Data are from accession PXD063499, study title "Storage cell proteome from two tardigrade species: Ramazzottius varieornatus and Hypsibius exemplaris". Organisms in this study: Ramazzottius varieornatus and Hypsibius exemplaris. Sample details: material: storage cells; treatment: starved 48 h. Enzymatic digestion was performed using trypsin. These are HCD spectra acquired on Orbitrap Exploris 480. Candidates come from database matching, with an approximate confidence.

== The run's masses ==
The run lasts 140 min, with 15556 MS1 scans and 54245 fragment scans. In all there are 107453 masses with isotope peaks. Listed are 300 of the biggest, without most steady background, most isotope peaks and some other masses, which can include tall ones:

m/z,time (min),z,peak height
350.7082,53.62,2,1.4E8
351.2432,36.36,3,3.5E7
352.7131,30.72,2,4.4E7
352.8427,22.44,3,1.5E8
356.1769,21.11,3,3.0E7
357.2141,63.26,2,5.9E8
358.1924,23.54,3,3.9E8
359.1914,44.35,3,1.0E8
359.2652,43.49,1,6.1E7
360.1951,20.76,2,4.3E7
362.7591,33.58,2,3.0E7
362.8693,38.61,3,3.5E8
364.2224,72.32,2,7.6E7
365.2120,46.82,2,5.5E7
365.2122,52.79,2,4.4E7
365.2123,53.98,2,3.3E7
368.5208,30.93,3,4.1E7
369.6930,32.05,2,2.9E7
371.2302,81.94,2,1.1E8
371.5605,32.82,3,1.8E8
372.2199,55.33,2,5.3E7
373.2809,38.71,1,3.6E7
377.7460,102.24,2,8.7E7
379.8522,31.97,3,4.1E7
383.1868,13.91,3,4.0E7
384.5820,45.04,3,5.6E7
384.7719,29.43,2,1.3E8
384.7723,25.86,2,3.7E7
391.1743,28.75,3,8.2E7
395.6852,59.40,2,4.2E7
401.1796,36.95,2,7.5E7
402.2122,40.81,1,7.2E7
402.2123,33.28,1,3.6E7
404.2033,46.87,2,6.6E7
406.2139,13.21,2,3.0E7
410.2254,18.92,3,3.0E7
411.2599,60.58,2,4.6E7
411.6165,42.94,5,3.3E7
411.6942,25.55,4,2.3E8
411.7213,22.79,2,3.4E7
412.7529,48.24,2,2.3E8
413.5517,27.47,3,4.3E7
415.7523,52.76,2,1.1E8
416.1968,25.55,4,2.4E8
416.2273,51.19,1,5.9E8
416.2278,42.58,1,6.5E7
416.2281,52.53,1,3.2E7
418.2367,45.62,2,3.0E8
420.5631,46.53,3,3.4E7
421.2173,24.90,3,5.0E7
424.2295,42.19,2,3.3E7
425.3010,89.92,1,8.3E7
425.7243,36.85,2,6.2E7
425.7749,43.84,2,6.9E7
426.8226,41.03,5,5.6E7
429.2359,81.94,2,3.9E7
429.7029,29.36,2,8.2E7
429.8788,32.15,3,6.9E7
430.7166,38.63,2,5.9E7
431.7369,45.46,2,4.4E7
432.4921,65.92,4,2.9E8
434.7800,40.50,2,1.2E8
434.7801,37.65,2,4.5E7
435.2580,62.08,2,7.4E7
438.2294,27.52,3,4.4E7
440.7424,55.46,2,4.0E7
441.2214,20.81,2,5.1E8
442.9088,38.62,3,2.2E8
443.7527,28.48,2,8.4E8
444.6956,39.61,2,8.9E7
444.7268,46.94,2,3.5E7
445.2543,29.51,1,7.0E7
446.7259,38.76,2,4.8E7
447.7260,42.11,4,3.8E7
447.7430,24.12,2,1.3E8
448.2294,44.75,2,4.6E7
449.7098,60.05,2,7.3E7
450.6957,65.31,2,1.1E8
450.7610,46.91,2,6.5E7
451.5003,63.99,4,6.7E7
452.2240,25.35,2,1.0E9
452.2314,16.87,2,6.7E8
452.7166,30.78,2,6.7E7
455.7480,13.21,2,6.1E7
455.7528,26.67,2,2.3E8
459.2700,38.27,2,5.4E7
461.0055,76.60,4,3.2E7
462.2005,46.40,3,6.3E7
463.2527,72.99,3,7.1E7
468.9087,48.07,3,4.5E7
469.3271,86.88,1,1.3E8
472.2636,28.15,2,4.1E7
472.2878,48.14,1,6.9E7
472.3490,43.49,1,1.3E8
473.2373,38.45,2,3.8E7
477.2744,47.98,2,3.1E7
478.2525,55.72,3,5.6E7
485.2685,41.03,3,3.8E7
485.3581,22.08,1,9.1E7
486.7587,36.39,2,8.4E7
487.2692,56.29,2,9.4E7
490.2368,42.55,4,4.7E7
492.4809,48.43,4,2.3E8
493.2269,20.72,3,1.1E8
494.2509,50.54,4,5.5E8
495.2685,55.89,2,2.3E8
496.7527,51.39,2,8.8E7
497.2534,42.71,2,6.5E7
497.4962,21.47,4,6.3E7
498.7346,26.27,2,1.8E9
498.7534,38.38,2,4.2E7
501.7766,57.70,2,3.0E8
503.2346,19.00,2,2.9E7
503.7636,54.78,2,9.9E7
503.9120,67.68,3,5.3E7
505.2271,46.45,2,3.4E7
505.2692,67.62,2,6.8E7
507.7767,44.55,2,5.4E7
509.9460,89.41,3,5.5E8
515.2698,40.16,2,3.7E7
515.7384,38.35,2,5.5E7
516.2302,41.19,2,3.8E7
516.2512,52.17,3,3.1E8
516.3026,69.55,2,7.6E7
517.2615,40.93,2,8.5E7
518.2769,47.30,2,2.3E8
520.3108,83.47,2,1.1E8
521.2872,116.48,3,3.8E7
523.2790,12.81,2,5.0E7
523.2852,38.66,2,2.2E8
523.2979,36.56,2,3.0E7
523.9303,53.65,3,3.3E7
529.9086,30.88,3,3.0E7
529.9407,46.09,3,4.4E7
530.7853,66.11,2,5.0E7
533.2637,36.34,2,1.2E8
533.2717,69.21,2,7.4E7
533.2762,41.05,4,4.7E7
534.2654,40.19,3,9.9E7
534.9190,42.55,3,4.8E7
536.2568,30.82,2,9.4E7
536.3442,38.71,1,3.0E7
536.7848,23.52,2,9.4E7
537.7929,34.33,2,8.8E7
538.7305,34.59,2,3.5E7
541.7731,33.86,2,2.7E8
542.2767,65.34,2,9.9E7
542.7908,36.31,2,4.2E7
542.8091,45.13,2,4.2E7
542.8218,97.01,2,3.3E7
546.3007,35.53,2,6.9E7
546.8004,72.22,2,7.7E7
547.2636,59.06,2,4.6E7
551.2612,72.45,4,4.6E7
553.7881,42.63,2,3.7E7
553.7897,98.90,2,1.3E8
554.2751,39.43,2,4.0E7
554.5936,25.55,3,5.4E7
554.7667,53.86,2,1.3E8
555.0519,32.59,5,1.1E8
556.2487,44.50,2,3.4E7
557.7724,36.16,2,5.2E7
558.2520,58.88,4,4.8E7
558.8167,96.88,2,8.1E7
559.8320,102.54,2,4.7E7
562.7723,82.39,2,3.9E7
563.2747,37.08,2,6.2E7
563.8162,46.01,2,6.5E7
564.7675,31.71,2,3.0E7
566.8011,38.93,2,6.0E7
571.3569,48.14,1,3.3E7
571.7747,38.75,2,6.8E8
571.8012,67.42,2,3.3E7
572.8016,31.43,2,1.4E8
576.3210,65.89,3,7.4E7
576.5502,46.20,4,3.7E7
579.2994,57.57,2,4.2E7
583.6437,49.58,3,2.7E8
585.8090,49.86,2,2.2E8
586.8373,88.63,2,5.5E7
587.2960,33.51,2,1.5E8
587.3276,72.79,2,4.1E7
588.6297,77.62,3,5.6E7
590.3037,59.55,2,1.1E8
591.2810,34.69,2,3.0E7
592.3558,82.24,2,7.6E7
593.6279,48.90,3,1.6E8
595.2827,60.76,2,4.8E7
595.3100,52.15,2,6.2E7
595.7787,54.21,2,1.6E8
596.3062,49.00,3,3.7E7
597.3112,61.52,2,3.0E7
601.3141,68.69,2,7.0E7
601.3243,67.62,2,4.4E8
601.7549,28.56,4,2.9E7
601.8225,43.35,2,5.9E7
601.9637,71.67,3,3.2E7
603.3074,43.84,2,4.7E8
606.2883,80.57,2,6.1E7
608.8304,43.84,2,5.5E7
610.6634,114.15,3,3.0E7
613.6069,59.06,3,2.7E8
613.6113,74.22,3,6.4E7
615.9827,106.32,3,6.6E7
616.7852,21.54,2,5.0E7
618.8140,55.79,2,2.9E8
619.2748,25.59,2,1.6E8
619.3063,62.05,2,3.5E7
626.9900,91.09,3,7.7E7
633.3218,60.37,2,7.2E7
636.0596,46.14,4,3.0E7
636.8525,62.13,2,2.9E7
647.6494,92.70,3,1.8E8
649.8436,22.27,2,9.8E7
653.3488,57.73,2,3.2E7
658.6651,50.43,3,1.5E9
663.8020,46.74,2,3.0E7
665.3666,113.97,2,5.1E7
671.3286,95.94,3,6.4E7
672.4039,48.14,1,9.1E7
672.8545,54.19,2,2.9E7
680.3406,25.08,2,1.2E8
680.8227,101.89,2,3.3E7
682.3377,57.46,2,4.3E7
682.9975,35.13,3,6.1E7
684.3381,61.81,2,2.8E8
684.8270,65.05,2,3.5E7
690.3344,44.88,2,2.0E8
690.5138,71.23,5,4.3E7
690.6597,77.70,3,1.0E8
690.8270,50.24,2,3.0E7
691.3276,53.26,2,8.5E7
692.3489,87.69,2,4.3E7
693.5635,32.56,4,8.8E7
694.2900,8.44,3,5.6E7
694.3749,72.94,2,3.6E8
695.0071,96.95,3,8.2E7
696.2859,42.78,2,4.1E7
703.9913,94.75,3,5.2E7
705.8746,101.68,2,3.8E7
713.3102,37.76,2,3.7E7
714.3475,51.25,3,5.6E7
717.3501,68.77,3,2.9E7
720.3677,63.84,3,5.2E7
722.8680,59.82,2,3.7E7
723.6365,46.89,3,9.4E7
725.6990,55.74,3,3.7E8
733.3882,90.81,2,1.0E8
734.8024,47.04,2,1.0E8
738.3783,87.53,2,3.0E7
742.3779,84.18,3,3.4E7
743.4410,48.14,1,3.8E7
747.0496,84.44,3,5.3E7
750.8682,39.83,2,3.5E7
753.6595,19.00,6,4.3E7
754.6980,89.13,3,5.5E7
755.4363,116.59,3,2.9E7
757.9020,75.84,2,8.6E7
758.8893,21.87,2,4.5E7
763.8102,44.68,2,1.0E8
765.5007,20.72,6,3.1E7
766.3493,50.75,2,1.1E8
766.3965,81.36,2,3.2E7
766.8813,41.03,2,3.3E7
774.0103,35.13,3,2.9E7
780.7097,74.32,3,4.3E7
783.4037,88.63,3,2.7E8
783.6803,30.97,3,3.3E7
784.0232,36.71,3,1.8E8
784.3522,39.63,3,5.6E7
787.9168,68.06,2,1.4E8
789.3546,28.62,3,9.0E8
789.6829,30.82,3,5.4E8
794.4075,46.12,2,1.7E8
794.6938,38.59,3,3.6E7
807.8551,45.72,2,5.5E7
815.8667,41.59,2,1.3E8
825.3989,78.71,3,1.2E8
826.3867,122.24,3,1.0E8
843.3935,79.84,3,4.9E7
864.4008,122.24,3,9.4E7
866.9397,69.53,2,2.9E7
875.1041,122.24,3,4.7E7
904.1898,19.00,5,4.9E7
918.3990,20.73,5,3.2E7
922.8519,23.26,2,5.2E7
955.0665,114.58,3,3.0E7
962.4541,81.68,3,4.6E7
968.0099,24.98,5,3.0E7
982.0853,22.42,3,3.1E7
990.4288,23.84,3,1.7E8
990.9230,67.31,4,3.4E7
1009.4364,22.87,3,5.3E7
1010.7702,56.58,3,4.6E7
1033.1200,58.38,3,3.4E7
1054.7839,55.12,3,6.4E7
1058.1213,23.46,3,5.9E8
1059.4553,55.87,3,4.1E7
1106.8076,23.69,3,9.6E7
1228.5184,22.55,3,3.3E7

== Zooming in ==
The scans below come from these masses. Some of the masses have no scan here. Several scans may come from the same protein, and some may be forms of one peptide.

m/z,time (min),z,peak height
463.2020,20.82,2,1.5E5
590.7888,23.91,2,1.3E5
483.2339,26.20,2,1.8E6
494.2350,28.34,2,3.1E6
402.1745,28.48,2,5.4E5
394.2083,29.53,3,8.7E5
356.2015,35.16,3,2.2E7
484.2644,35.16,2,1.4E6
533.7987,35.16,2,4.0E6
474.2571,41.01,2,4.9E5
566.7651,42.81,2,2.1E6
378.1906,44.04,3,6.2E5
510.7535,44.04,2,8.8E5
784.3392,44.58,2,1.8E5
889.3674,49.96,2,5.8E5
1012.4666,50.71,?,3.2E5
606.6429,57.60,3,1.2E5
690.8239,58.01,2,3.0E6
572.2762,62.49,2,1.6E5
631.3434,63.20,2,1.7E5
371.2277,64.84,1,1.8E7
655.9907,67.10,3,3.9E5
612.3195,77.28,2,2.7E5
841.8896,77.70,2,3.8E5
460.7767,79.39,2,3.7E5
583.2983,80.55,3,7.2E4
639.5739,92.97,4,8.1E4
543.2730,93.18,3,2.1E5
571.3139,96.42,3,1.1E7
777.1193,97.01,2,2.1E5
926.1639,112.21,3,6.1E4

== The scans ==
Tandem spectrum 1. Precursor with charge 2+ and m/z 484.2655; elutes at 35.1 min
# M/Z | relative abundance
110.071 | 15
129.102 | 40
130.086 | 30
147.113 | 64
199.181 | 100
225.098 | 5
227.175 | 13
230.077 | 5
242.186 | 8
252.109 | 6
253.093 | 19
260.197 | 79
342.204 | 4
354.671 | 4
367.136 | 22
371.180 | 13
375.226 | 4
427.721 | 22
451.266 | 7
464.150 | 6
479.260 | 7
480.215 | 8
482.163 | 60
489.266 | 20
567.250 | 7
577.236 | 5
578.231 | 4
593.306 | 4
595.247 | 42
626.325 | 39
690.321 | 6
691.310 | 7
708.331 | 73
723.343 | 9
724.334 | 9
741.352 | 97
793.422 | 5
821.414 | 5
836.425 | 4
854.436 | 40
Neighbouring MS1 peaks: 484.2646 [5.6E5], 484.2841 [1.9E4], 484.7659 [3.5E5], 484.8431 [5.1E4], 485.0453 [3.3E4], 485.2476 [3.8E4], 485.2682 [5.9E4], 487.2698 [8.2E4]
Peak annotations:
- 147.113: y1
- 260.197: y2
- 375.226: y3
- 489.266: y4
- 626.325: y5
- 741.352: y6
- 371.180: y6²⁺
- 854.436: y7
- 427.721: y7²⁺
- 227.175: b2
- 342.204: b3
- 479.260: b4
- 593.306: b5
- 708.331: b6
- 354.671: b6²⁺
- 821.414: b7
- 129.102: y1-H2O
- 130.086: y1-NH3
- 242.186: y2-H2O
- 723.343: y6-H2O
- 836.425: y7-H2O
- 690.321: b6-H2O
- 691.310: b6-NH3
- 199.181: a2
- 451.266: a4
- 793.422: a7
- 225.098: DH-CO internal
- 230.077: ND internal
- 252.109: HN internal
- 253.093: DH internal
- 367.136: DHN internal
- 482.163: DHND internal
- 110.071: immonium H
Assignment: IIDHNDIK
Match confidence: confident, 99%
Protein: Hemerythrin-like domain-containing protein (RvY_05640-1, A0A1D1UVQ9)

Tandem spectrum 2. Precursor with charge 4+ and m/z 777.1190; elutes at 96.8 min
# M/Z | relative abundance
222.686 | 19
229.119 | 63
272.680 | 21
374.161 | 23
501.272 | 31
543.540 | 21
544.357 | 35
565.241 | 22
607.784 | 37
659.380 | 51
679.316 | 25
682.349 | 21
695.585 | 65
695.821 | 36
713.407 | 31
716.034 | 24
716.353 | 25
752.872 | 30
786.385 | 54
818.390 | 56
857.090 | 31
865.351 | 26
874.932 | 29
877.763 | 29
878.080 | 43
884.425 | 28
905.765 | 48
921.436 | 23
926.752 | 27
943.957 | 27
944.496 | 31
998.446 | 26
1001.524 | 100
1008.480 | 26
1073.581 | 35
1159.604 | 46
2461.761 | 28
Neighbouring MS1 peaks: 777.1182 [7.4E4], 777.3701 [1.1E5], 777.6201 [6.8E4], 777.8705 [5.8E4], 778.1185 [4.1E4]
Peak annotations:
- 544.357: y4
- 272.680: y4²⁺
- 659.380: y5
- 1001.524: y9
- 501.272: y9²⁺
- 1159.604: y11
- 818.390: y15²⁺
- 874.932: y16²⁺
- 926.752: y24³⁺
- 229.119: b2
- 865.351: b7
- 679.316: b11²⁺
- 786.385: y15-CH4SO²⁺
Assignment: IDVMM[Dioxidation]QDLLEHIAM[Oxidation]EESAGGDLDQLRK
Match confidence: unlikely, 20%
Alternatives: IDVM[Dioxidation]MQDLLEHIAM[Oxidation]EESAGGDLDQLRK, unlikely, 20%
Protein: Hemerythrin-like domain-containing protein (RvY_05640-1, A0A1D1UVQ9), if the peptide is right

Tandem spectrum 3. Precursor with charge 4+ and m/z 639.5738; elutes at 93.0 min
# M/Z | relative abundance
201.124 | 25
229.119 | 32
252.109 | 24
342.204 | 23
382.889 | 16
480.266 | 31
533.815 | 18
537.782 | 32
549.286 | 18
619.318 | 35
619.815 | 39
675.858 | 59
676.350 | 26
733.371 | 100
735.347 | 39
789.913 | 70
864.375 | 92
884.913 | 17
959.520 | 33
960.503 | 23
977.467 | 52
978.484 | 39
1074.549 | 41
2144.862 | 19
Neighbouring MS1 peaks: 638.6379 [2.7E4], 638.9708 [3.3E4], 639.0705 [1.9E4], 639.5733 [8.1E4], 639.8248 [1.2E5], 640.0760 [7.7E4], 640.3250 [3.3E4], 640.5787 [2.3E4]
Peak annotations:
- 959.520: y9
- 480.266: y9²⁺
- 1074.549: y10
- 537.782: y10²⁺
- 619.318: y11²⁺
- 675.858: y12²⁺
- 733.371: y13²⁺
- 789.913: y14²⁺
- 252.109: b2
- 549.286: b5
- 735.347: b7
- 864.375: b8
- 977.467: b9
- 201.124: VT internal
- 229.119: ID internal
- 342.204: LID internal
- 619.815: y11²⁺ 13C
Assignment: NHPVTADELIDLYDSSGLNRPTK
Match confidence: probable, 90%
Protein: N-acetyltransferase domain-containing protein (RvY_16239-1, A0A1D1VXR3)

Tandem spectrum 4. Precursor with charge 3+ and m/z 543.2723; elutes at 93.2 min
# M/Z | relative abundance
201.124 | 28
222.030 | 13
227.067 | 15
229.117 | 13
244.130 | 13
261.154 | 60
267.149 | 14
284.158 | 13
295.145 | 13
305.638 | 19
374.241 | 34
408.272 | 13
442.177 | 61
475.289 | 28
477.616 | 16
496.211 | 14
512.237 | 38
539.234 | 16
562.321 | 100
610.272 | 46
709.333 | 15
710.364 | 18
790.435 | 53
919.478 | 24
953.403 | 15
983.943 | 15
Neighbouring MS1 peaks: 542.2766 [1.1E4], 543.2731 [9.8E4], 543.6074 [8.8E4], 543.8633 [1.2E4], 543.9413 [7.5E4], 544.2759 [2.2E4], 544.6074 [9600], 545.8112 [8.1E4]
Peak annotations:
- 261.154: y2
- 374.241: y3
- 475.289: y4
- 562.321: y5
- 790.435: y7
- 919.478: y8
- 295.145: b2
- 442.177: b3
- 539.234: b4
- 610.272: b5
- 709.333: b6
- 953.403: b8
- 244.130: y2-NH3
- 267.149: a2
- 201.124: LS internal
- 229.117: VE internal
- 512.237: PAVED internal
Assignment: FFM[Oxidation]PAVEDLSTLNK
Match confidence: confident, 99%
Protein: Uncharacterized protein (RvY_04211-1, A0A1D1UQU7)

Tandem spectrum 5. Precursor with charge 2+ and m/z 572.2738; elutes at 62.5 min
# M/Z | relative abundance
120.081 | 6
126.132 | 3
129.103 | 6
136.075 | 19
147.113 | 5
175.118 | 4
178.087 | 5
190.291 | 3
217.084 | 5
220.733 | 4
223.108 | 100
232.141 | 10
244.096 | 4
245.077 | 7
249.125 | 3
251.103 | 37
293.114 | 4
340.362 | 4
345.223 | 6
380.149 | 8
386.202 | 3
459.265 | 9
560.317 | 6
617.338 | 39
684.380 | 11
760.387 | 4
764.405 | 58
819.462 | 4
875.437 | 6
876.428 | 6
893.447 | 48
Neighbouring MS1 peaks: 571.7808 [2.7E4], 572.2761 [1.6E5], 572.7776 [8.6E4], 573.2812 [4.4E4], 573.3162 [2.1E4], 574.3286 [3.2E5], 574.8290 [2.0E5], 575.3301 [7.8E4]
Peak annotations:
- 175.118: y1
- 232.141: y2
- 345.223: y3
- 459.265: y4
- 560.317: y5
- 617.338: y6
- 764.405: y7
- 893.447: y8
- 251.103: b2
- 380.149: b3
- 875.437: y8-H2O
- 876.428: y8-NH3
- 223.108: a2
- 293.114: YE internal
- 386.202: GTNI internal
- 120.081: immonium F
- 136.075: immonium Y
Assignment: SYEFGTNIGR
Match confidence: confident, 99%
Protein: Uncharacterized protein (RvY_04211-1, A0A1D1UQU7)

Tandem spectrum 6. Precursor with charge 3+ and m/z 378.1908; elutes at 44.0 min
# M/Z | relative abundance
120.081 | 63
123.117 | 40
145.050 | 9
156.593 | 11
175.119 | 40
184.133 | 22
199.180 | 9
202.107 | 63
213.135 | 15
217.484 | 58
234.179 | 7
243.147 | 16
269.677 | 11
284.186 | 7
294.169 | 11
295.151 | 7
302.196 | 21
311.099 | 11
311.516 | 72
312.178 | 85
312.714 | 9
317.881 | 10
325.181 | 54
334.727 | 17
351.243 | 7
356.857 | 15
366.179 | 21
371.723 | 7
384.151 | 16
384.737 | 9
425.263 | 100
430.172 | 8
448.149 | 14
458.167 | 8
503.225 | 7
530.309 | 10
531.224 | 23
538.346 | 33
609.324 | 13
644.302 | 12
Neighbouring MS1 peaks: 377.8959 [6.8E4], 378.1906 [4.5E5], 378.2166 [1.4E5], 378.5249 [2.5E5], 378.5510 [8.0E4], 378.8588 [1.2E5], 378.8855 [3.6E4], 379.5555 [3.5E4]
Peak annotations:
- 175.119: y1
- 312.178: y2
- 156.593: y2²⁺
- 425.263: y3
- 213.135: y3²⁺
- 538.346: y4
- 269.677: y4²⁺
- 371.723: y6²⁺
- 448.149: b4
- 294.169: y2-H2O
- 295.151: y2-NH3
- 384.151: b4-CH4SO
- 531.224: b5-CH4SO
- 644.302: b6-CH4SO
- 356.857: prec-CH4SO³⁺
- 120.081: immonium F
Assignment: M[Oxidation]ENGFIIHR
Match confidence: confident, 99%
Protein: N-acetyltransferase domain-containing protein (RvY_16239-1, A0A1D1VXR3)

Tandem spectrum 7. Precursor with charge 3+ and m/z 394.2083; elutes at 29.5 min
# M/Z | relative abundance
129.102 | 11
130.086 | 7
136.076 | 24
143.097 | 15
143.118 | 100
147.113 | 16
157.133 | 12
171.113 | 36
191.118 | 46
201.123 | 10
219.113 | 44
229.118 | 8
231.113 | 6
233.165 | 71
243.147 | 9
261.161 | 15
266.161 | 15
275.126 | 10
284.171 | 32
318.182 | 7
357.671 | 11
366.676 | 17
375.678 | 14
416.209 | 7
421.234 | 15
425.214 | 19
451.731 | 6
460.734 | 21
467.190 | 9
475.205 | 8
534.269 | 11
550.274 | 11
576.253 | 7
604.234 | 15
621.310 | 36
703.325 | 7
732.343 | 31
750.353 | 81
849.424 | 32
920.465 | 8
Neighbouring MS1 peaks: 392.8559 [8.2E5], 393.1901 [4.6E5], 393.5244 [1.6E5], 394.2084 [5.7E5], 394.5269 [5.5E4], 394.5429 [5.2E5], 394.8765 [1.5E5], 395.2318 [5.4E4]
Peak annotations:
- 147.113: y1
- 284.171: y2
- 421.234: y3
- 550.274: y4
- 621.310: y5
- 750.353: y6
- 375.678: y6²⁺
- 849.424: y7
- 425.214: y7²⁺
- 920.465: y8
- 460.734: y8²⁺
- 534.269: y9²⁺
- 261.161: b2
- 129.102: y1-H2O
- 130.086: y1-NH3
- 266.161: y2-H2O
- 732.343: y6-H2O
- 366.676: y6-H2O²⁺
- 416.209: y7-H2O²⁺
- 451.731: y8-H2O²⁺
- 243.147: b2-H2O
- 233.165: a2
- 143.118: AV-CO internal
- 171.113: AV internal
- 191.118: FA-CO internal
- 201.123: VE-CO internal
- 219.113: FA internal
- 229.118: VE internal
- 275.126: HH internal
- 318.182: FAV internal
- 467.190: EAEH internal
- 475.205: AEHH internal
Assignment: LFAVEAEHHK
Match confidence: confident, 99%
Protein: Uncharacterized protein (RvY_04211-1, A0A1D1UQU7)

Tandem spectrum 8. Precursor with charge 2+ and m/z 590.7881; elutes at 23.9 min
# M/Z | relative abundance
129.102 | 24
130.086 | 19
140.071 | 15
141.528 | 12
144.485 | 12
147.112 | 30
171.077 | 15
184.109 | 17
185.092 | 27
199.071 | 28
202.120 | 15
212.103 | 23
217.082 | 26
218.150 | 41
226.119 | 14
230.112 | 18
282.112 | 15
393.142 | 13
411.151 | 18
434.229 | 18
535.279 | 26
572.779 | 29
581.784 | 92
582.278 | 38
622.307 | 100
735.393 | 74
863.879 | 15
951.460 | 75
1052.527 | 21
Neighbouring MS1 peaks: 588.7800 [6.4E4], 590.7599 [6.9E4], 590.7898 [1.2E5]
Peak annotations:
- 147.112: y1
- 218.150: y2
- 434.229: y4
- 535.279: y5
- 622.307: y6
- 735.393: y7
- 951.460: y9
- 1052.527: y10
- 230.112: b2
- 129.102: y1-H2O
- 130.086: y1-NH3
- 212.103: b2-H2O
- 202.120: a2
- 581.784: prec-H2O²⁺
- 582.278: prec-NH3²⁺
- 199.071: SE-H2O internal
- 217.082: SE internal
Assignment: QTSELSTSEAK
Match confidence: confident, 99%
Protein: protein-tyrosine-phosphatase (RvY_06006-1, A0A1D1UXI6)

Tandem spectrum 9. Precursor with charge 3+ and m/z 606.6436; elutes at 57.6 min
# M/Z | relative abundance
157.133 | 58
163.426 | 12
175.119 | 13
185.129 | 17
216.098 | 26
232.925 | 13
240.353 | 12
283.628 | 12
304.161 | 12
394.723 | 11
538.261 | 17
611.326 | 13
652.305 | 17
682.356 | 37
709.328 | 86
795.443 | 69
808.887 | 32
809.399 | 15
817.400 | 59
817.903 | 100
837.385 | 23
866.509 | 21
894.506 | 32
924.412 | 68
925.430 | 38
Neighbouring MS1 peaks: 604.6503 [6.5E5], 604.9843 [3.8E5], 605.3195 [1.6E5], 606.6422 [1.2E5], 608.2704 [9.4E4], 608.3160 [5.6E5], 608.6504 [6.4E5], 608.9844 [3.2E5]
Peak annotations:
- 175.119: y1
- 304.161: y2
- 538.261: y4
- 652.305: y5
- 709.328: y6
- 837.385: y7
- 924.412: y8
- 817.400: y14²⁺
- 185.129: b2
- 682.356: b6
- 795.443: b7
- 894.506: b8
- 808.887: y14-NH3²⁺
- 157.133: a2
- 866.509: a8
- 216.098: SQ internal
- 817.903: y14²⁺ 13C
Assignment: AIPRDELVSQGNSFER
Match confidence: confident, 99%
Protein: Hemerythrin-like domain-containing protein (RvY_05640-1, A0A1D1UVQ9)

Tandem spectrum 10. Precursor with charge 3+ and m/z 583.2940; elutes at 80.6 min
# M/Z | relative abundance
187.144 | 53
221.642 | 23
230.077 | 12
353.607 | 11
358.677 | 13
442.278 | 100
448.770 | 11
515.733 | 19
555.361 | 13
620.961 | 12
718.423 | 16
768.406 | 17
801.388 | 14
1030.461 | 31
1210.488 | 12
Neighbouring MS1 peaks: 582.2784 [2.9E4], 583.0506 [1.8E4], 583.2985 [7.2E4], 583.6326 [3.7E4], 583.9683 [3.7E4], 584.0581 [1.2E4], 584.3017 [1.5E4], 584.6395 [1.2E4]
Peak annotations:
- 442.278: y4
- 221.642: y4²⁺
- 555.361: y5
- 718.423: y6
- 801.388: b7
- 1030.461: b9
- 515.733: b9²⁺
- 230.077: ND internal
Assignment: STQHYALNDYLPLGR
Match confidence: probable, 85%
Protein: TauD/TfdA-like domain-containing protein (RvY_08325-1, A0A1D1V5J0)

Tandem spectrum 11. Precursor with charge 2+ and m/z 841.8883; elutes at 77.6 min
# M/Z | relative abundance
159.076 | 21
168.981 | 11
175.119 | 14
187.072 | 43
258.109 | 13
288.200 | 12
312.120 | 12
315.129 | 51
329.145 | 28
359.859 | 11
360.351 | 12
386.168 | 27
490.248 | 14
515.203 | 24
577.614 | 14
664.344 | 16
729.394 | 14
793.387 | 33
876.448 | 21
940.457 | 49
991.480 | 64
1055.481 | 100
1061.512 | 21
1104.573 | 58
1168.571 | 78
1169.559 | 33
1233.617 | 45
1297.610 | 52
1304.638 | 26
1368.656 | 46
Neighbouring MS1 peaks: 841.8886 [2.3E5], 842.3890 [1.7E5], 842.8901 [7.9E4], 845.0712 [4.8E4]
Peak annotations:
- 175.119: y1
- 288.200: y2
- 664.344: y6
- 793.387: y7
- 940.457: y8
- 1055.481: y9
- 1168.571: y10
- 1297.610: y11
- 1368.656: y12
- 187.072: b2
- 315.129: b3
- 386.168: b4
- 515.203: b5
- 729.394: y7-CH4SO
- 991.480: y9-CH4SO
- 1104.573: y10-CH4SO
- 1233.617: y11-CH4SO
- 159.076: a2
- 258.109: EQ internal
- 329.145: EQA internal
Assignment: GEQAEIDFEM[Oxidation]ASAIR
Match confidence: confident, 99%
Protein: Uncharacterized protein (RvY_04211-1, A0A1D1UQU7)

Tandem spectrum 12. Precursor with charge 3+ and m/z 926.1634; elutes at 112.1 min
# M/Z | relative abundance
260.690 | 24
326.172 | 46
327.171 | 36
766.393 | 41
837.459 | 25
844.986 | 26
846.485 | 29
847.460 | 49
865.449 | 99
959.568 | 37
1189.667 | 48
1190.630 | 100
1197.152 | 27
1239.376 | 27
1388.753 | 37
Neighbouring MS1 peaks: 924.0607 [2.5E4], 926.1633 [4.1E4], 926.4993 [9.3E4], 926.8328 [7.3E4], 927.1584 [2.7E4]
Peak annotations:
- 846.485: y8
- 959.568: y9
- 1189.667: y11
- 1388.753: y13
- 766.393: b7
- 865.449: b8
- 1190.630: b11
- 837.459: a8
- 326.172: PLD internal
Assignment: EPRPSQAVPLDPTQATEIEGVLSTLK
Match confidence: probable, 90%
Protein: VWFC domain-containing protein (RvY_14535-1, A0A1D1VVG8)

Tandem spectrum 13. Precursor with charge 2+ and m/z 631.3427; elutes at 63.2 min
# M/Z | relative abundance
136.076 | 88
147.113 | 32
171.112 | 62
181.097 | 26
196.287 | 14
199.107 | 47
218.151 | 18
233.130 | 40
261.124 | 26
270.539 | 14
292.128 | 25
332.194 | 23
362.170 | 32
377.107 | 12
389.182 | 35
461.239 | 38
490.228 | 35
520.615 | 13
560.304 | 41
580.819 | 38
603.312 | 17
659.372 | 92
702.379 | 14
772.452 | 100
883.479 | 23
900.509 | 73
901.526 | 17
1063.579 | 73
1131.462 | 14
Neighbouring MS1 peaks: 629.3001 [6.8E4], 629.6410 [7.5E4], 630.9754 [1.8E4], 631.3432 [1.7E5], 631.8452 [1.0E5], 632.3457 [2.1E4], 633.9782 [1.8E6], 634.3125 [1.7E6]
Peak annotations:
- 147.113: y1
- 218.151: y2
- 332.194: y3
- 461.239: y4
- 560.304: y5
- 659.372: y6
- 772.452: y7
- 900.509: y8
- 1063.579: y9
- 580.819: y10²⁺
- 199.107: b2
- 362.170: b3
- 490.228: b4
- 603.312: b5
- 702.379: b6
- 883.479: y8-NH3
- 181.097: b2-H2O
- 171.112: a2
- 233.130: PY-CO internal
- 261.124: PY internal
- 292.128: YQ internal
- 389.182: PYQ internal
- 136.076: immonium Y
Assignment: TPYQIVVENAK
Match confidence: confident, 99%
Protein: CSN8/PSMD8/EIF3K domain-containing protein (RvY_10403-1, A0A1D1VLN2)

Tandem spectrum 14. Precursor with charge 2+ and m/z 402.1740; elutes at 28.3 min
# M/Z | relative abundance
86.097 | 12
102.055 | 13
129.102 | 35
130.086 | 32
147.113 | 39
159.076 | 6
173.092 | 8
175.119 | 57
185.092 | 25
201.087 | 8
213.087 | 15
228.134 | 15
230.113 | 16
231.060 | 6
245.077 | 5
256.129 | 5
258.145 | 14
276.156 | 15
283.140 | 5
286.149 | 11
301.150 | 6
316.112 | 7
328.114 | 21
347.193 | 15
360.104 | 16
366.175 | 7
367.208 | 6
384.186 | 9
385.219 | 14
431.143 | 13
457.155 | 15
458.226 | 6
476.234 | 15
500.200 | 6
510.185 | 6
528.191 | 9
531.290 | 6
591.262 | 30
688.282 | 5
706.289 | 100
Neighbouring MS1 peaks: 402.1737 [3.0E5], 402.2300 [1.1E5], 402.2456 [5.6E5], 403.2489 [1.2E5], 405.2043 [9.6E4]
Peak annotations:
- 147.113: y1
- 276.156: y2
- 347.193: y3
- 476.234: y4
- 591.262: y5
- 706.289: y6
- 213.087: b2
- 328.114: b3
- 457.155: b4
- 528.191: b5
- 129.102: y1-H2O
- 130.086: y1-NH3
- 258.145: y2-H2O
- 458.226: y4-H2O
- 688.282: y6-H2O
- 510.185: b5-H2O
- 185.092: a2
- 500.200: a5
- 173.092: EA-CO internal
- 201.087: EA internal
- 231.060: DD internal
- 245.077: DE internal
- 316.112: DEA internal
- 360.104: DDE internal
- 431.143: DDEA internal
- 102.055: immonium E
Assignment: PDDEAEK
Match confidence: confident, 99%
Protein: Hemerythrin-like domain-containing protein (RvY_05640-1, A0A1D1UVQ9)

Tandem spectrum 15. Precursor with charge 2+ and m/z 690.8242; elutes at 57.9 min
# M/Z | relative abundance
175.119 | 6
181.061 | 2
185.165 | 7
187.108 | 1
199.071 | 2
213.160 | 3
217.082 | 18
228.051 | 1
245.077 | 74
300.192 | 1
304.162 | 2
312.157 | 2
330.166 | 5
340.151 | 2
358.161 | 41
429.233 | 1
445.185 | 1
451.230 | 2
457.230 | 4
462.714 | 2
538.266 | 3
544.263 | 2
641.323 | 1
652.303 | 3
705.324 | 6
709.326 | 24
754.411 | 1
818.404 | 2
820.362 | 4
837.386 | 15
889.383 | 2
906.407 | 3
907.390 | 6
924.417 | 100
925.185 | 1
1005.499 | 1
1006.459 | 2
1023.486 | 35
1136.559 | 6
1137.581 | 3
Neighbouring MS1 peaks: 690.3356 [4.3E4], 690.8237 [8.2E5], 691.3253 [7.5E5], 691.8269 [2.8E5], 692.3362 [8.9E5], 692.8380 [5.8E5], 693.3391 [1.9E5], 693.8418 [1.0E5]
Against scan 9, this peptide measures about 437.28 Da lighter. Shared peaks include that scan's y1, y2, y4, y5, y6, y7 and y8. Moved by the same mass: scan 9's b6 to 245.077 (b2 here), b7 to 358.161 (b3 here), b8 to 457.230 (b4 here).
Peak annotations:
- 175.119: y1
- 304.162: y2
- 451.230: y3
- 538.266: y4
- 652.303: y5
- 709.326: y6
- 837.386: y7
- 924.417: y8
- 462.714: y8²⁺
- 1023.486: y9
- 1136.559: y10
- 245.077: b2
- 358.161: b3
- 457.230: b4
- 544.263: b5
- 820.362: y7-NH3
- 906.407: y8-H2O
- 907.390: y8-NH3
- 1006.459: y9-NH3
- 340.151: b3-H2O
- 217.082: a2
- 330.166: a3
- 429.233: a4
- 185.165: LV-CO internal
- 187.108: VS internal
- 213.160: LV internal
- 300.192: LVS internal
Assignment: DELVSQGNSFER
Match confidence: confident, 99%
Protein: Hemerythrin-like domain-containing protein (RvY_05640-1, A0A1D1UVQ9)

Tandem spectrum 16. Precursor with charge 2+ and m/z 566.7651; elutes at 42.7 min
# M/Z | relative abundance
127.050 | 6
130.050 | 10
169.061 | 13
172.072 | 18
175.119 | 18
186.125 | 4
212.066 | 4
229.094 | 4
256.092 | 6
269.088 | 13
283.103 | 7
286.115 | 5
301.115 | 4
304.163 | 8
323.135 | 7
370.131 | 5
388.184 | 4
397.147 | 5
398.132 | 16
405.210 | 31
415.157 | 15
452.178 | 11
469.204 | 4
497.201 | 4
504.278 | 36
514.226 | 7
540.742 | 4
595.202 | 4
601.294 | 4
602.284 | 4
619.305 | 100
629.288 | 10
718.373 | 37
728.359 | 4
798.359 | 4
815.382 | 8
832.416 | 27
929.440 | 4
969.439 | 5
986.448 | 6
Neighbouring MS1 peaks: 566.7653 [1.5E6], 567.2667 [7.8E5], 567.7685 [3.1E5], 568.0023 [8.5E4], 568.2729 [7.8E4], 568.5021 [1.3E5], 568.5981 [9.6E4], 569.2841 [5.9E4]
Peak annotations:
- 175.119: y1
- 304.163: y2
- 405.210: y3
- 504.278: y4
- 619.305: y5
- 718.373: y6
- 832.416: y7
- 130.050: b1
- 301.115: b3
- 415.157: b4
- 514.226: b5
- 388.184: y3-NH3
- 601.294: y5-H2O
- 602.284: y5-NH3
- 815.382: y7-NH3
- 929.440: y8-NH3
- 986.448: y9-NH3
- 169.061: b2-H2O
- 283.103: b3-H2O
- 397.147: b4-H2O
- 398.132: b4-NH3
- 497.201: b5-NH3
- 172.072: GN internal
- 229.094: NN internal
- 286.115: GNN internal
Assignment: [Acetyl]-SGNNVDVTER
Match confidence: confident, 99%
Protein: Hemerythrin-like domain-containing protein (RvY_05640-1, A0A1D1UVQ9)

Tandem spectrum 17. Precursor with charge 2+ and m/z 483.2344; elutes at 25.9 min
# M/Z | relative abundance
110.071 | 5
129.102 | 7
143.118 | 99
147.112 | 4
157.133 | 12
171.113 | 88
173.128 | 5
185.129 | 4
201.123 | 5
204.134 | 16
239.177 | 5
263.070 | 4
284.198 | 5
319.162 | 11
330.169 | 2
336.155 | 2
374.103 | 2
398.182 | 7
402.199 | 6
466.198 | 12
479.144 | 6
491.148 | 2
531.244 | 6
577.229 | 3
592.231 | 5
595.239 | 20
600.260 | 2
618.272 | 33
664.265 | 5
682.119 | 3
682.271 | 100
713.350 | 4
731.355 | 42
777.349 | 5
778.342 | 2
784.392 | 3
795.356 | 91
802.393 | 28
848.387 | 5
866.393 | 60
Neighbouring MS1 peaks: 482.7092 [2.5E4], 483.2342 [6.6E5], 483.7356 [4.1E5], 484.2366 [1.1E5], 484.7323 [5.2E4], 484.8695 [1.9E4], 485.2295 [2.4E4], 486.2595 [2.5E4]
Peak annotations:
- 147.112: y1
- 204.134: y2
- 319.162: y3
- 466.198: y4
- 595.239: y5
- 682.271: y6
- 795.356: y7
- 398.182: y7²⁺
- 866.393: y8
- 171.113: b2
- 284.198: b3
- 129.102: y1-H2O
- 402.199: y4-CH4SO
- 531.244: y5-CH4SO
- 577.229: y5-H2O
- 618.272: y6-CH4SO
- 664.265: y6-H2O
- 731.355: y7-CH4SO
- 777.349: y7-H2O
- 802.393: y8-CH4SO
- 848.387: y8-H2O
- 143.118: a2
- 157.133: AL-CO internal
- 173.128: LS-CO internal
- 185.129: AL internal
- 201.123: LS internal
- 263.070: M[Oxidation]D internal
- 479.144: SEM[Oxidation]D internal
Assignment: VALSEM[Oxidation]DGK
Match confidence: confident, 99%
Protein: Hemerythrin-like domain-containing protein (RvY_05640-1, A0A1D1UVQ9)

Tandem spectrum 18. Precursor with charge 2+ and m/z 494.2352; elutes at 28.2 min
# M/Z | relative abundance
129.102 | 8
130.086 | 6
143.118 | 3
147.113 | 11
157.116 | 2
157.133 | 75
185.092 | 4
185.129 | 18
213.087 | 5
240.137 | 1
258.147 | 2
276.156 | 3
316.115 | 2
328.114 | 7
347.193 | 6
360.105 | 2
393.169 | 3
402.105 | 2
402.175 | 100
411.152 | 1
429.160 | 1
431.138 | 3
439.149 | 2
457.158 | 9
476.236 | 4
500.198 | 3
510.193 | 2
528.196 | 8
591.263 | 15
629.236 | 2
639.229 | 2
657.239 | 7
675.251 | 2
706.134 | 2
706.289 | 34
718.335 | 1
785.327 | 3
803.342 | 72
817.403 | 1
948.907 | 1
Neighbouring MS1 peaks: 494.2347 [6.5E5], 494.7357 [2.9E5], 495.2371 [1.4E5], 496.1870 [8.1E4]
Against scan 14, the neutral mass is about 184.12 Da heavier. Shared peaks include scan 14's y1, y2, y3, y4, y5 and y6.
Peak annotations:
- 147.113: y1
- 276.156: y2
- 347.193: y3
- 476.236: y4
- 591.263: y5
- 706.289: y6
- 803.342: y7
- 402.175: y7²⁺
- 185.129: b2
- 129.102: y1-H2O
- 130.086: y1-NH3
- 258.147: y2-H2O
- 785.327: y7-H2O
- 393.169: y7-H2O²⁺
- 157.133: a2
- 185.092: PD-CO internal
- 213.087: PD internal
- 316.115: DEA internal
- 328.114: PDD internal
- 360.105: DDE internal
- 431.138: DDEA internal
- 457.158: PDDE internal
- 528.196: PDDEA internal
- 657.239: PDDEAE internal
Assignment: ALPDDEAEK
Match confidence: confident, 99%
Protein: Hemerythrin-like domain-containing protein (RvY_05640-1, A0A1D1UVQ9)

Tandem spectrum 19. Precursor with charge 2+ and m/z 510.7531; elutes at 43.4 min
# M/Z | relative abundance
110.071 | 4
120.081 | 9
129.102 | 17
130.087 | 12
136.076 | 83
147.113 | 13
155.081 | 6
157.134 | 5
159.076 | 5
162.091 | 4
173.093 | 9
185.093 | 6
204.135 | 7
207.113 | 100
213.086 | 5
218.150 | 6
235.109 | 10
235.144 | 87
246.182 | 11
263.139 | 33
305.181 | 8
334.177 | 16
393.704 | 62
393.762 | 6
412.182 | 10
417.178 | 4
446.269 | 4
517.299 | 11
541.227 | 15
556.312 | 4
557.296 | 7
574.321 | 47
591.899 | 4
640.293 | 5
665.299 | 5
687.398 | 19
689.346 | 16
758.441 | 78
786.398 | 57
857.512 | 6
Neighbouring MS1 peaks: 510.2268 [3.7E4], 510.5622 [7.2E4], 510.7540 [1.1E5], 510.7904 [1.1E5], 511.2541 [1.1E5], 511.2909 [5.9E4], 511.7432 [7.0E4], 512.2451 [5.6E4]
Peak annotations:
- 147.113: y1
- 246.182: y2
- 446.269: y4
- 574.321: y5
- 689.346: y6
- 786.398: y7
- 393.704: y7²⁺
- 235.109: b2
- 129.102: y1-H2O
- 130.087: y1-NH3
- 556.312: y5-H2O
- 557.296: y5-NH3
- 207.113: a2
- 185.093: PD-CO internal
- 213.086: PD internal
- 412.182: PDQA internal
- 541.227: PDQAE internal
- 640.293: PDQAEV internal
- 120.081: immonium F
Assignment: SFPDQAEVK
Match confidence: probable, 95%
Protein: Hemerythrin-like domain-containing protein (RvY_05640-1, A0A1D1UVQ9)

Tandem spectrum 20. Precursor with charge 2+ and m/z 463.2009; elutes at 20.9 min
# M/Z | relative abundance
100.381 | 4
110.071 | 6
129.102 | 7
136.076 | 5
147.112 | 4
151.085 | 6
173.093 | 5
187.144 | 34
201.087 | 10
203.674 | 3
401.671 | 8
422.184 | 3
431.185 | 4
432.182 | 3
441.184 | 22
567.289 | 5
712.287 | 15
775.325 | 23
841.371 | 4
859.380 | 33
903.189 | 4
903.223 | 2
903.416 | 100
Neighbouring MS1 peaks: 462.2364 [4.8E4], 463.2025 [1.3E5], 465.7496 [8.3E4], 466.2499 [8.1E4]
Peak annotations: no ion series assigned
Assignment: no confident match

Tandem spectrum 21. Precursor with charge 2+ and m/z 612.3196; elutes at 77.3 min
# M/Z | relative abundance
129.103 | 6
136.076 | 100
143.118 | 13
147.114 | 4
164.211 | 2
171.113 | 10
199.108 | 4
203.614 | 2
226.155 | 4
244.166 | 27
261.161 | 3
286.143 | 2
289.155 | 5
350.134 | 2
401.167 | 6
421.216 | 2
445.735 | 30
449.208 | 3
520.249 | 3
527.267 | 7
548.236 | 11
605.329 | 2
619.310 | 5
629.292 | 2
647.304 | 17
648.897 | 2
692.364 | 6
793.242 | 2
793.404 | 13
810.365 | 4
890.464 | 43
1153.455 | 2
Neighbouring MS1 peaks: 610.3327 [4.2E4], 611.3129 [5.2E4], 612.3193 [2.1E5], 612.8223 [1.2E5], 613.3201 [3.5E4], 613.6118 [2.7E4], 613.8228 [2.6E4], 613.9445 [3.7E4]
Peak annotations:
- 147.114: y1
- 244.166: y2
- 605.329: y5
- 692.364: y6
- 793.404: y7
- 890.464: y8
- 445.735: y8²⁺
- 527.267: y9²⁺
- 171.113: b2
- 619.310: b6
- 129.103: y1-H2O
- 226.155: y2-H2O
- 143.118: a2
- 199.108: PT internal
- 350.134: SDF internal
- 401.167: PTSD internal
- 548.236: PTSDF internal
- 647.304: PTSDFV internal
- 136.076: immonium Y
Assignment: GLYPTSDFVPK
Match confidence: confident, 99%
Protein: peptidyl-tRNA hydrolase (RvY_05191-1, A0A1D1V418)

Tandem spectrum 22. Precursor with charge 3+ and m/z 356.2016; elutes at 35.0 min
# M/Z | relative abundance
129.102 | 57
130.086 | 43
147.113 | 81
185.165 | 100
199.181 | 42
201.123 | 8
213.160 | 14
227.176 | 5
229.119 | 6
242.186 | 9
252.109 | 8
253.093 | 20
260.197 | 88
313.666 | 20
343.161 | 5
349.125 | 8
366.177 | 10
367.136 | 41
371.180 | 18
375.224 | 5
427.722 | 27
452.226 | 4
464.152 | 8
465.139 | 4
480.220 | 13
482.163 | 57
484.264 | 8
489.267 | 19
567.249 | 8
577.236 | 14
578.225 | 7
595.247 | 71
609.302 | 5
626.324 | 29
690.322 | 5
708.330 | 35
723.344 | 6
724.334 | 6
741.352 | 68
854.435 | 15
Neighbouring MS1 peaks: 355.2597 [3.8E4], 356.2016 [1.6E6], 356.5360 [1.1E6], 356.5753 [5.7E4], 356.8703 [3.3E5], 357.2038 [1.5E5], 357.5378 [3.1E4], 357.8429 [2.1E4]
Relative to scan 1, the neutral mass is about 99.07 Da heavier. The two peak together, so the shorter may have broken off the longer in the ion source. The peaks in common include that scan's y2, y3, y4, y5, y6, y6²⁺, y7 and y7²⁺.
Peak annotations:
- 147.113: y1
- 260.197: y2
- 375.224: y3
- 489.267: y4
- 626.324: y5
- 313.666: y5²⁺
- 741.352: y6
- 371.180: y6²⁺
- 854.435: y7
- 427.722: y7²⁺
- 484.264: y8²⁺
- 213.160: b2
- 129.102: y1-H2O
- 130.086: y1-NH3
- 242.186: y2-H2O
- 609.302: y5-NH3
- 723.344: y6-H2O
- 185.165: a2
- 199.181: II-CO internal
- 201.123: ID-CO internal
- 227.176: II internal
- 229.119: ID internal
- 252.109: HN internal
- 253.093: DH internal
- 343.161: NDI internal
- 366.177: IDH internal
- 367.136: DHN internal
- 480.220: IDHN internal
- 482.163: DHND internal
Assignment: VIIDHNDIK
Match confidence: confident, 99%
Protein: Hemerythrin-like domain-containing protein (RvY_05640-1, A0A1D1UVQ9)

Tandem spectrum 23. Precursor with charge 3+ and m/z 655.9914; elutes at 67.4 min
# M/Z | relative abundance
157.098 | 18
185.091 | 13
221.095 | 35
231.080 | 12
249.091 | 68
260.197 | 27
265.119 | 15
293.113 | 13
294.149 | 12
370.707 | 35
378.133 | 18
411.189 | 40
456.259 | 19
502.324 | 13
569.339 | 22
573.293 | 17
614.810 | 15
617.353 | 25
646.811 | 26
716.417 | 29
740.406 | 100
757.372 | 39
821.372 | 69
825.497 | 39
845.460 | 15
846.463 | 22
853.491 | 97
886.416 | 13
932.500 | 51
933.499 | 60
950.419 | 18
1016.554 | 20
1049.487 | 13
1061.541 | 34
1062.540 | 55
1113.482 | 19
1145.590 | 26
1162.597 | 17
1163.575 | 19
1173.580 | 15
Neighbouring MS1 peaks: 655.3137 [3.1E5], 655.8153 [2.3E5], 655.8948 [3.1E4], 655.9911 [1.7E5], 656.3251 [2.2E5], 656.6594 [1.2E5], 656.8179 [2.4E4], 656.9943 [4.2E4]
Peak annotations:
- 294.149: y2
- 821.372: y7
- 411.189: y7²⁺
- 950.419: y8
- 1113.482: y9
- 456.259: b4
- 569.339: b5
- 740.406: b7
- 370.707: b7²⁺
- 853.491: b8
- 1016.554: b9
- 1145.590: b10
- 757.372: y7-CH4SO
- 886.416: y8-CH4SO
- 1049.487: y9-CH4SO
- 825.497: a8
- 265.119: YE-CO internal
- 293.113: YE internal
Assignment: RADIINGLYEPTEAEM[Oxidation]K
Match confidence: probable, 90%
Protein: Uncharacterized protein (RvY_04211-1, A0A1D1UQU7)
Probably co-isolated: M[Oxidation]TESEVDEILK, charge 2, m/z 655.31; its peaks: b2 249.091, y2 260.197, b3 378.133, y4 502.324, y5 617.353, y6 716.417, y7 845.460, y8 932.500, y9 1061.541

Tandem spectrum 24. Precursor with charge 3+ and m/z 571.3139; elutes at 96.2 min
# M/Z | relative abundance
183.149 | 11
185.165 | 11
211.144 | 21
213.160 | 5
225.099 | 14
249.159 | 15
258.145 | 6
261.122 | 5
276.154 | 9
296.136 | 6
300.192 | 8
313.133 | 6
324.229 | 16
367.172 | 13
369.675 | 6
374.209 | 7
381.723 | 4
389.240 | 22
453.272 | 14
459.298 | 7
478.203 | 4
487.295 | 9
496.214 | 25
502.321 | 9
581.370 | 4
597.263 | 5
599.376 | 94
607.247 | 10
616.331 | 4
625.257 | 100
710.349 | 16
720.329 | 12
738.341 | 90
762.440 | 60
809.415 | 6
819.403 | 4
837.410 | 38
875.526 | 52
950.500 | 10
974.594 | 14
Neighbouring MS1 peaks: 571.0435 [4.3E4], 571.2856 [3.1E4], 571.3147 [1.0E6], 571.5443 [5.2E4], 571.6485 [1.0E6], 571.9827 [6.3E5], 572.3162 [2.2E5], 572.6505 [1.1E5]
Peak annotations:
- 276.154: y2
- 389.240: y3
- 502.321: y4
- 599.376: y5
- 300.192: y5²⁺
- 762.440: y6
- 381.723: y6²⁺
- 875.526: y7
- 974.594: y8
- 225.099: b2
- 296.136: b3
- 367.172: b4
- 496.214: b5
- 625.257: b6
- 313.133: b6²⁺
- 738.341: b7
- 369.675: b7²⁺
- 837.410: b8
- 950.500: b9
- 258.145: y2-H2O
- 581.370: y5-H2O
- 478.203: b5-H2O
- 607.247: b6-H2O
- 720.329: b7-H2O
- 819.403: b8-H2O
- 597.263: a6
- 710.349: a7
- 809.415: a8
- 183.149: PL-CO internal
- 185.165: LV-CO internal
- 211.144: PL internal
- 213.160: LV internal
- 261.122: YP internal
- 324.229: PLL internal
- 374.209: LYP internal
- 453.272: PLLE internal
- 487.295: LYPL internal
Assignment: HSAAEELVLYPLLEK
Match confidence: confident, 99%
Protein: Hemerythrin-like domain-containing protein (RvY_05640-1, A0A1D1UVQ9)

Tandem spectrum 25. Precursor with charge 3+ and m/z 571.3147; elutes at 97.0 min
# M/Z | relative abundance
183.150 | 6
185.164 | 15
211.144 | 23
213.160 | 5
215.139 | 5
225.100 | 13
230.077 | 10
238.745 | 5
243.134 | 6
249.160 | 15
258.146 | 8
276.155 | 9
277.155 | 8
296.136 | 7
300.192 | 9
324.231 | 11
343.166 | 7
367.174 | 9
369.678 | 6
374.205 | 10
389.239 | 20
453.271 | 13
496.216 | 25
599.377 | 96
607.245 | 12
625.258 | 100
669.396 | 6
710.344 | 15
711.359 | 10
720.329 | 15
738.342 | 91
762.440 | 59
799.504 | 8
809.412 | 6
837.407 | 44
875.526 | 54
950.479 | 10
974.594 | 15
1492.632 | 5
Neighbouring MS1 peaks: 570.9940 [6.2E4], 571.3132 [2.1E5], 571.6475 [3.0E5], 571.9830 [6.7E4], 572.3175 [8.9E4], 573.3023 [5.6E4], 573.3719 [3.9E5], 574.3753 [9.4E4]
The same precursor as scan 24. The peaks in common include scan 24's b8, y2, y3, y5, y5²⁺, y6, y7 and y8.
Peak annotations:
- 276.155: y2
- 389.239: y3
- 599.377: y5
- 300.192: y5²⁺
- 762.440: y6
- 875.526: y7
- 974.594: y8
- 225.100: b2
- 296.136: b3
- 367.174: b4
- 496.216: b5
- 625.258: b6
- 738.342: b7
- 369.678: b7²⁺
- 837.407: b8
- 258.146: y2-H2O
- 607.245: b6-H2O
- 720.329: b7-H2O
- 710.344: a7
- 809.412: a8
- 183.150: PL-CO internal
- 185.164: LV-CO internal
- 211.144: PL internal
- 213.160: LV internal
- 215.139: EL-CO internal
- 243.134: EL internal
- 249.160: LY-CO internal
- 277.155: LY internal
- 324.231: PLL internal
- 374.205: LYP internal
- 453.271: PLLE internal
Assignment: HSAAEELVLYPLLEK
Match confidence: confident, 99%
Protein: Hemerythrin-like domain-containing protein (RvY_05640-1, A0A1D1UVQ9)

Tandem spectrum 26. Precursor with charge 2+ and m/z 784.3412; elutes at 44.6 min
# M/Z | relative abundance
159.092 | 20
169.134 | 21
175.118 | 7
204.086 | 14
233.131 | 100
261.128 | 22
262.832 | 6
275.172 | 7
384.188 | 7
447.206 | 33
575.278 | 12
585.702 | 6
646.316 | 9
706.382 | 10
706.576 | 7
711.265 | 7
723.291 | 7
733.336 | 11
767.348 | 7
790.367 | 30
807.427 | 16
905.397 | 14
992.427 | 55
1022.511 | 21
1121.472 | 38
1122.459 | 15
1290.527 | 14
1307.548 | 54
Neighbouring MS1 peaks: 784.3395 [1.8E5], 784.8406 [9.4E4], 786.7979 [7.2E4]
Peak annotations:
- 275.172: y2
- 575.278: y5
- 646.316: y6
- 790.367: y8
- 905.397: y9
- 992.427: y10
- 1121.472: y11
- 1307.548: y12
- 261.128: b2
- 447.206: b3
- 1290.527: y12-NH3
- 233.131: a2
- 159.092: immonium W
Assignment: M[Oxidation]IWESDGSAGNEQK
Match confidence: confident, 99%
Protein: peptidyl-tRNA hydrolase (RvY_05191-1, A0A1D1V418)

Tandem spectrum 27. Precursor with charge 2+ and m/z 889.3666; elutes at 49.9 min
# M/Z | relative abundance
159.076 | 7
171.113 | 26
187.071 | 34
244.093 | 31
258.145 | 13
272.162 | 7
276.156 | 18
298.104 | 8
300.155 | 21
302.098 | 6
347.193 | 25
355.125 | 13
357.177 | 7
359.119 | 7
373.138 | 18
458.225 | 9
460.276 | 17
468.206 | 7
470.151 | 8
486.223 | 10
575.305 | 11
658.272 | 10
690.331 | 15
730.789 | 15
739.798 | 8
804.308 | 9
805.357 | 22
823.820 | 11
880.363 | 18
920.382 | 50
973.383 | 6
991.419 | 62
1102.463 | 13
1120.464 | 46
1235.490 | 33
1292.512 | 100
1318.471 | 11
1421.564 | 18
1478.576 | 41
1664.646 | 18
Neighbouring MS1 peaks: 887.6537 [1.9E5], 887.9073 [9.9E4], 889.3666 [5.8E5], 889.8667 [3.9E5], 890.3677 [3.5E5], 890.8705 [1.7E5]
Peak annotations:
- 276.156: y2
- 347.193: y3
- 460.276: y4
- 575.305: y5
- 690.331: y6
- 805.357: y7
- 920.382: y8
- 991.419: y9
- 1120.464: y10
- 1235.490: y11
- 1292.512: y12
- 1421.564: y13
- 1478.576: y14
- 739.798: y14²⁺
- 804.308: y15²⁺
- 1664.646: y16
- 171.113: b2
- 300.155: b3
- 357.177: b4
- 486.223: b5
- 658.272: b7
- 973.383: b10
- 1318.471: b13
- 258.145: y2-H2O
- 1102.463: y10-H2O
- 730.789: y14-H2O²⁺
- 823.820: y16-H2O²⁺
- 468.206: b5-H2O
- 272.162: a3
- 458.225: a5
- 880.363: prec-H2O²⁺
- 159.076: GE-CO internal
- 187.071: GE internal
- 244.093: GEG internal
- 302.098: EGD internal
- 359.119: GEGD internal
- 373.138: GEGE internal
Assignment: IGEGEGDEADDDDLAEK
Match confidence: confident, 99%
Protein: Uncharacterized protein (RvY_04211-1, A0A1D1UQU7)

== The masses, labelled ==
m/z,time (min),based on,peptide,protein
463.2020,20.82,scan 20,unknown,-
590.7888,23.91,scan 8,QTSELSTSEAK,protein-tyrosine-phosphatase (A0A1D1UXI6)
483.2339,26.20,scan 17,VALSEM[Oxidation]DGK,Hemerythrin-like domain-containing protein (A0A1D1UVQ9)
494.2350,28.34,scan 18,ALPDDEAEK,Hemerythrin-like domain-containing protein (A0A1D1UVQ9)
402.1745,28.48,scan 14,PDDEAEK,Hemerythrin-like domain-containing protein (A0A1D1UVQ9)
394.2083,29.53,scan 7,LFAVEAEHHK,Uncharacterized protein (A0A1D1UQU7)
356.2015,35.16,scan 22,VIIDHNDIK,Hemerythrin-like domain-containing protein (A0A1D1UVQ9)
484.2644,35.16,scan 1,IIDHNDIK,Hemerythrin-like domain-containing protein (A0A1D1UVQ9)
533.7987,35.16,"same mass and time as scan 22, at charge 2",VIIDHNDIK,Hemerythrin-like domain-containing protein (A0A1D1UVQ9)
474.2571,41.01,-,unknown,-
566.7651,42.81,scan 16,[Acetyl]-SGNNVDVTER,Hemerythrin-like domain-containing protein (A0A1D1UVQ9)
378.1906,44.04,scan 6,M[Oxidation]ENGFIIHR,N-acetyltransferase domain-containing protein (A0A1D1VXR3)
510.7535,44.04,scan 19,SFPDQAEVK,Hemerythrin-like domain-containing protein (A0A1D1UVQ9)
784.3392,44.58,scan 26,M[Oxidation]IWESDGSAGNEQK,peptidyl-tRNA hydrolase (A0A1D1V418)
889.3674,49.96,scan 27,IGEGEGDEADDDDLAEK,Uncharacterized protein (A0A1D1UQU7)
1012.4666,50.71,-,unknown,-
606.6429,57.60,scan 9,AIPRDELVSQGNSFER,Hemerythrin-like domain-containing protein (A0A1D1UVQ9)
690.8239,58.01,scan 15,DELVSQGNSFER,Hemerythrin-like domain-containing protein (A0A1D1UVQ9)
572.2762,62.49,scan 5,SYEFGTNIGR,Uncharacterized protein (A0A1D1UQU7)
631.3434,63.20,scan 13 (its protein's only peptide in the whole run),TPYQIVVENAK,CSN8/PSMD8/EIF3K domain-containing protein (A0A1D1VLN2) (rests on one peptide)
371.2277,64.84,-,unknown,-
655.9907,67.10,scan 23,RADIINGLYEPTEAEM[Oxidation]K,Uncharacterized protein (A0A1D1UQU7)
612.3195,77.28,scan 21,GLYPTSDFVPK,peptidyl-tRNA hydrolase (A0A1D1V418)
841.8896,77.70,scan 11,GEQAEIDFEM[Oxidation]ASAIR,Uncharacterized protein (A0A1D1UQU7)
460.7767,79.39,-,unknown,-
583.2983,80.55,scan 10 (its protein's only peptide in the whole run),STQHYALNDYLPLGR,TauD/TfdA-like domain-containing protein (A0A1D1V5J0) (rests on one peptide)
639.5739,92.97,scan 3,NHPVTADELIDLYDSSGLNRPTK,N-acetyltransferase domain-containing protein (A0A1D1VXR3)
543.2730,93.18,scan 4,FFM[Oxidation]PAVEDLSTLNK,Uncharacterized protein (A0A1D1UQU7)
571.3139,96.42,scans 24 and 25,HSAAEELVLYPLLEK,Hemerythrin-like domain-containing protein (A0A1D1UVQ9)
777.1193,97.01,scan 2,IDVMM[Dioxidation]QDLLEHIAM[Oxidation]EESAGGDLDQLRK (only a guess),"Hemerythrin-like domain-containing protein (A0A1D1UVQ9), if the peptide is right"
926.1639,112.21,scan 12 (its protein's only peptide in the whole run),EPRPSQAVPLDPTQATEIEGVLSTLK,VWFC domain-containing protein (A0A1D1VVG8) (rests on one peptide)

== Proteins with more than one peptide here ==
- Scans 1, 9, 14, 15, 16, 17, 18, 19, 22, 24 and 25: 10 peptides of Hemerythrin-like domain-containing protein (RvY_05640-1, A0A1D1UVQ9). These scans cover residues 2-20, 28-36, 48-62, 83-91, 128-143 and 182-190 of its 196 residues. Scan 2 may belong here too.
- Scans 3 and 6: 2 peptides of N-acetyltransferase domain-containing protein (RvY_16239-1, A0A1D1VXR3). These scans cover residues 30-52 and 144-152 of its 156 residues.
- Scans 4, 5, 7, 11, 23 and 27: 6 peptides of Uncharacterized protein (RvY_04211-1, A0A1D1UQU7). These scans cover residues 76-85, 94-110, 194-203 and 262-307 of its 389 residues.
- Scans 21 and 26: 2 peptides of peptidyl-tRNA hydrolase (RvY_05191-1, A0A1D1V418). These scans cover residues 7-17 and 116-129 of its 206 residues.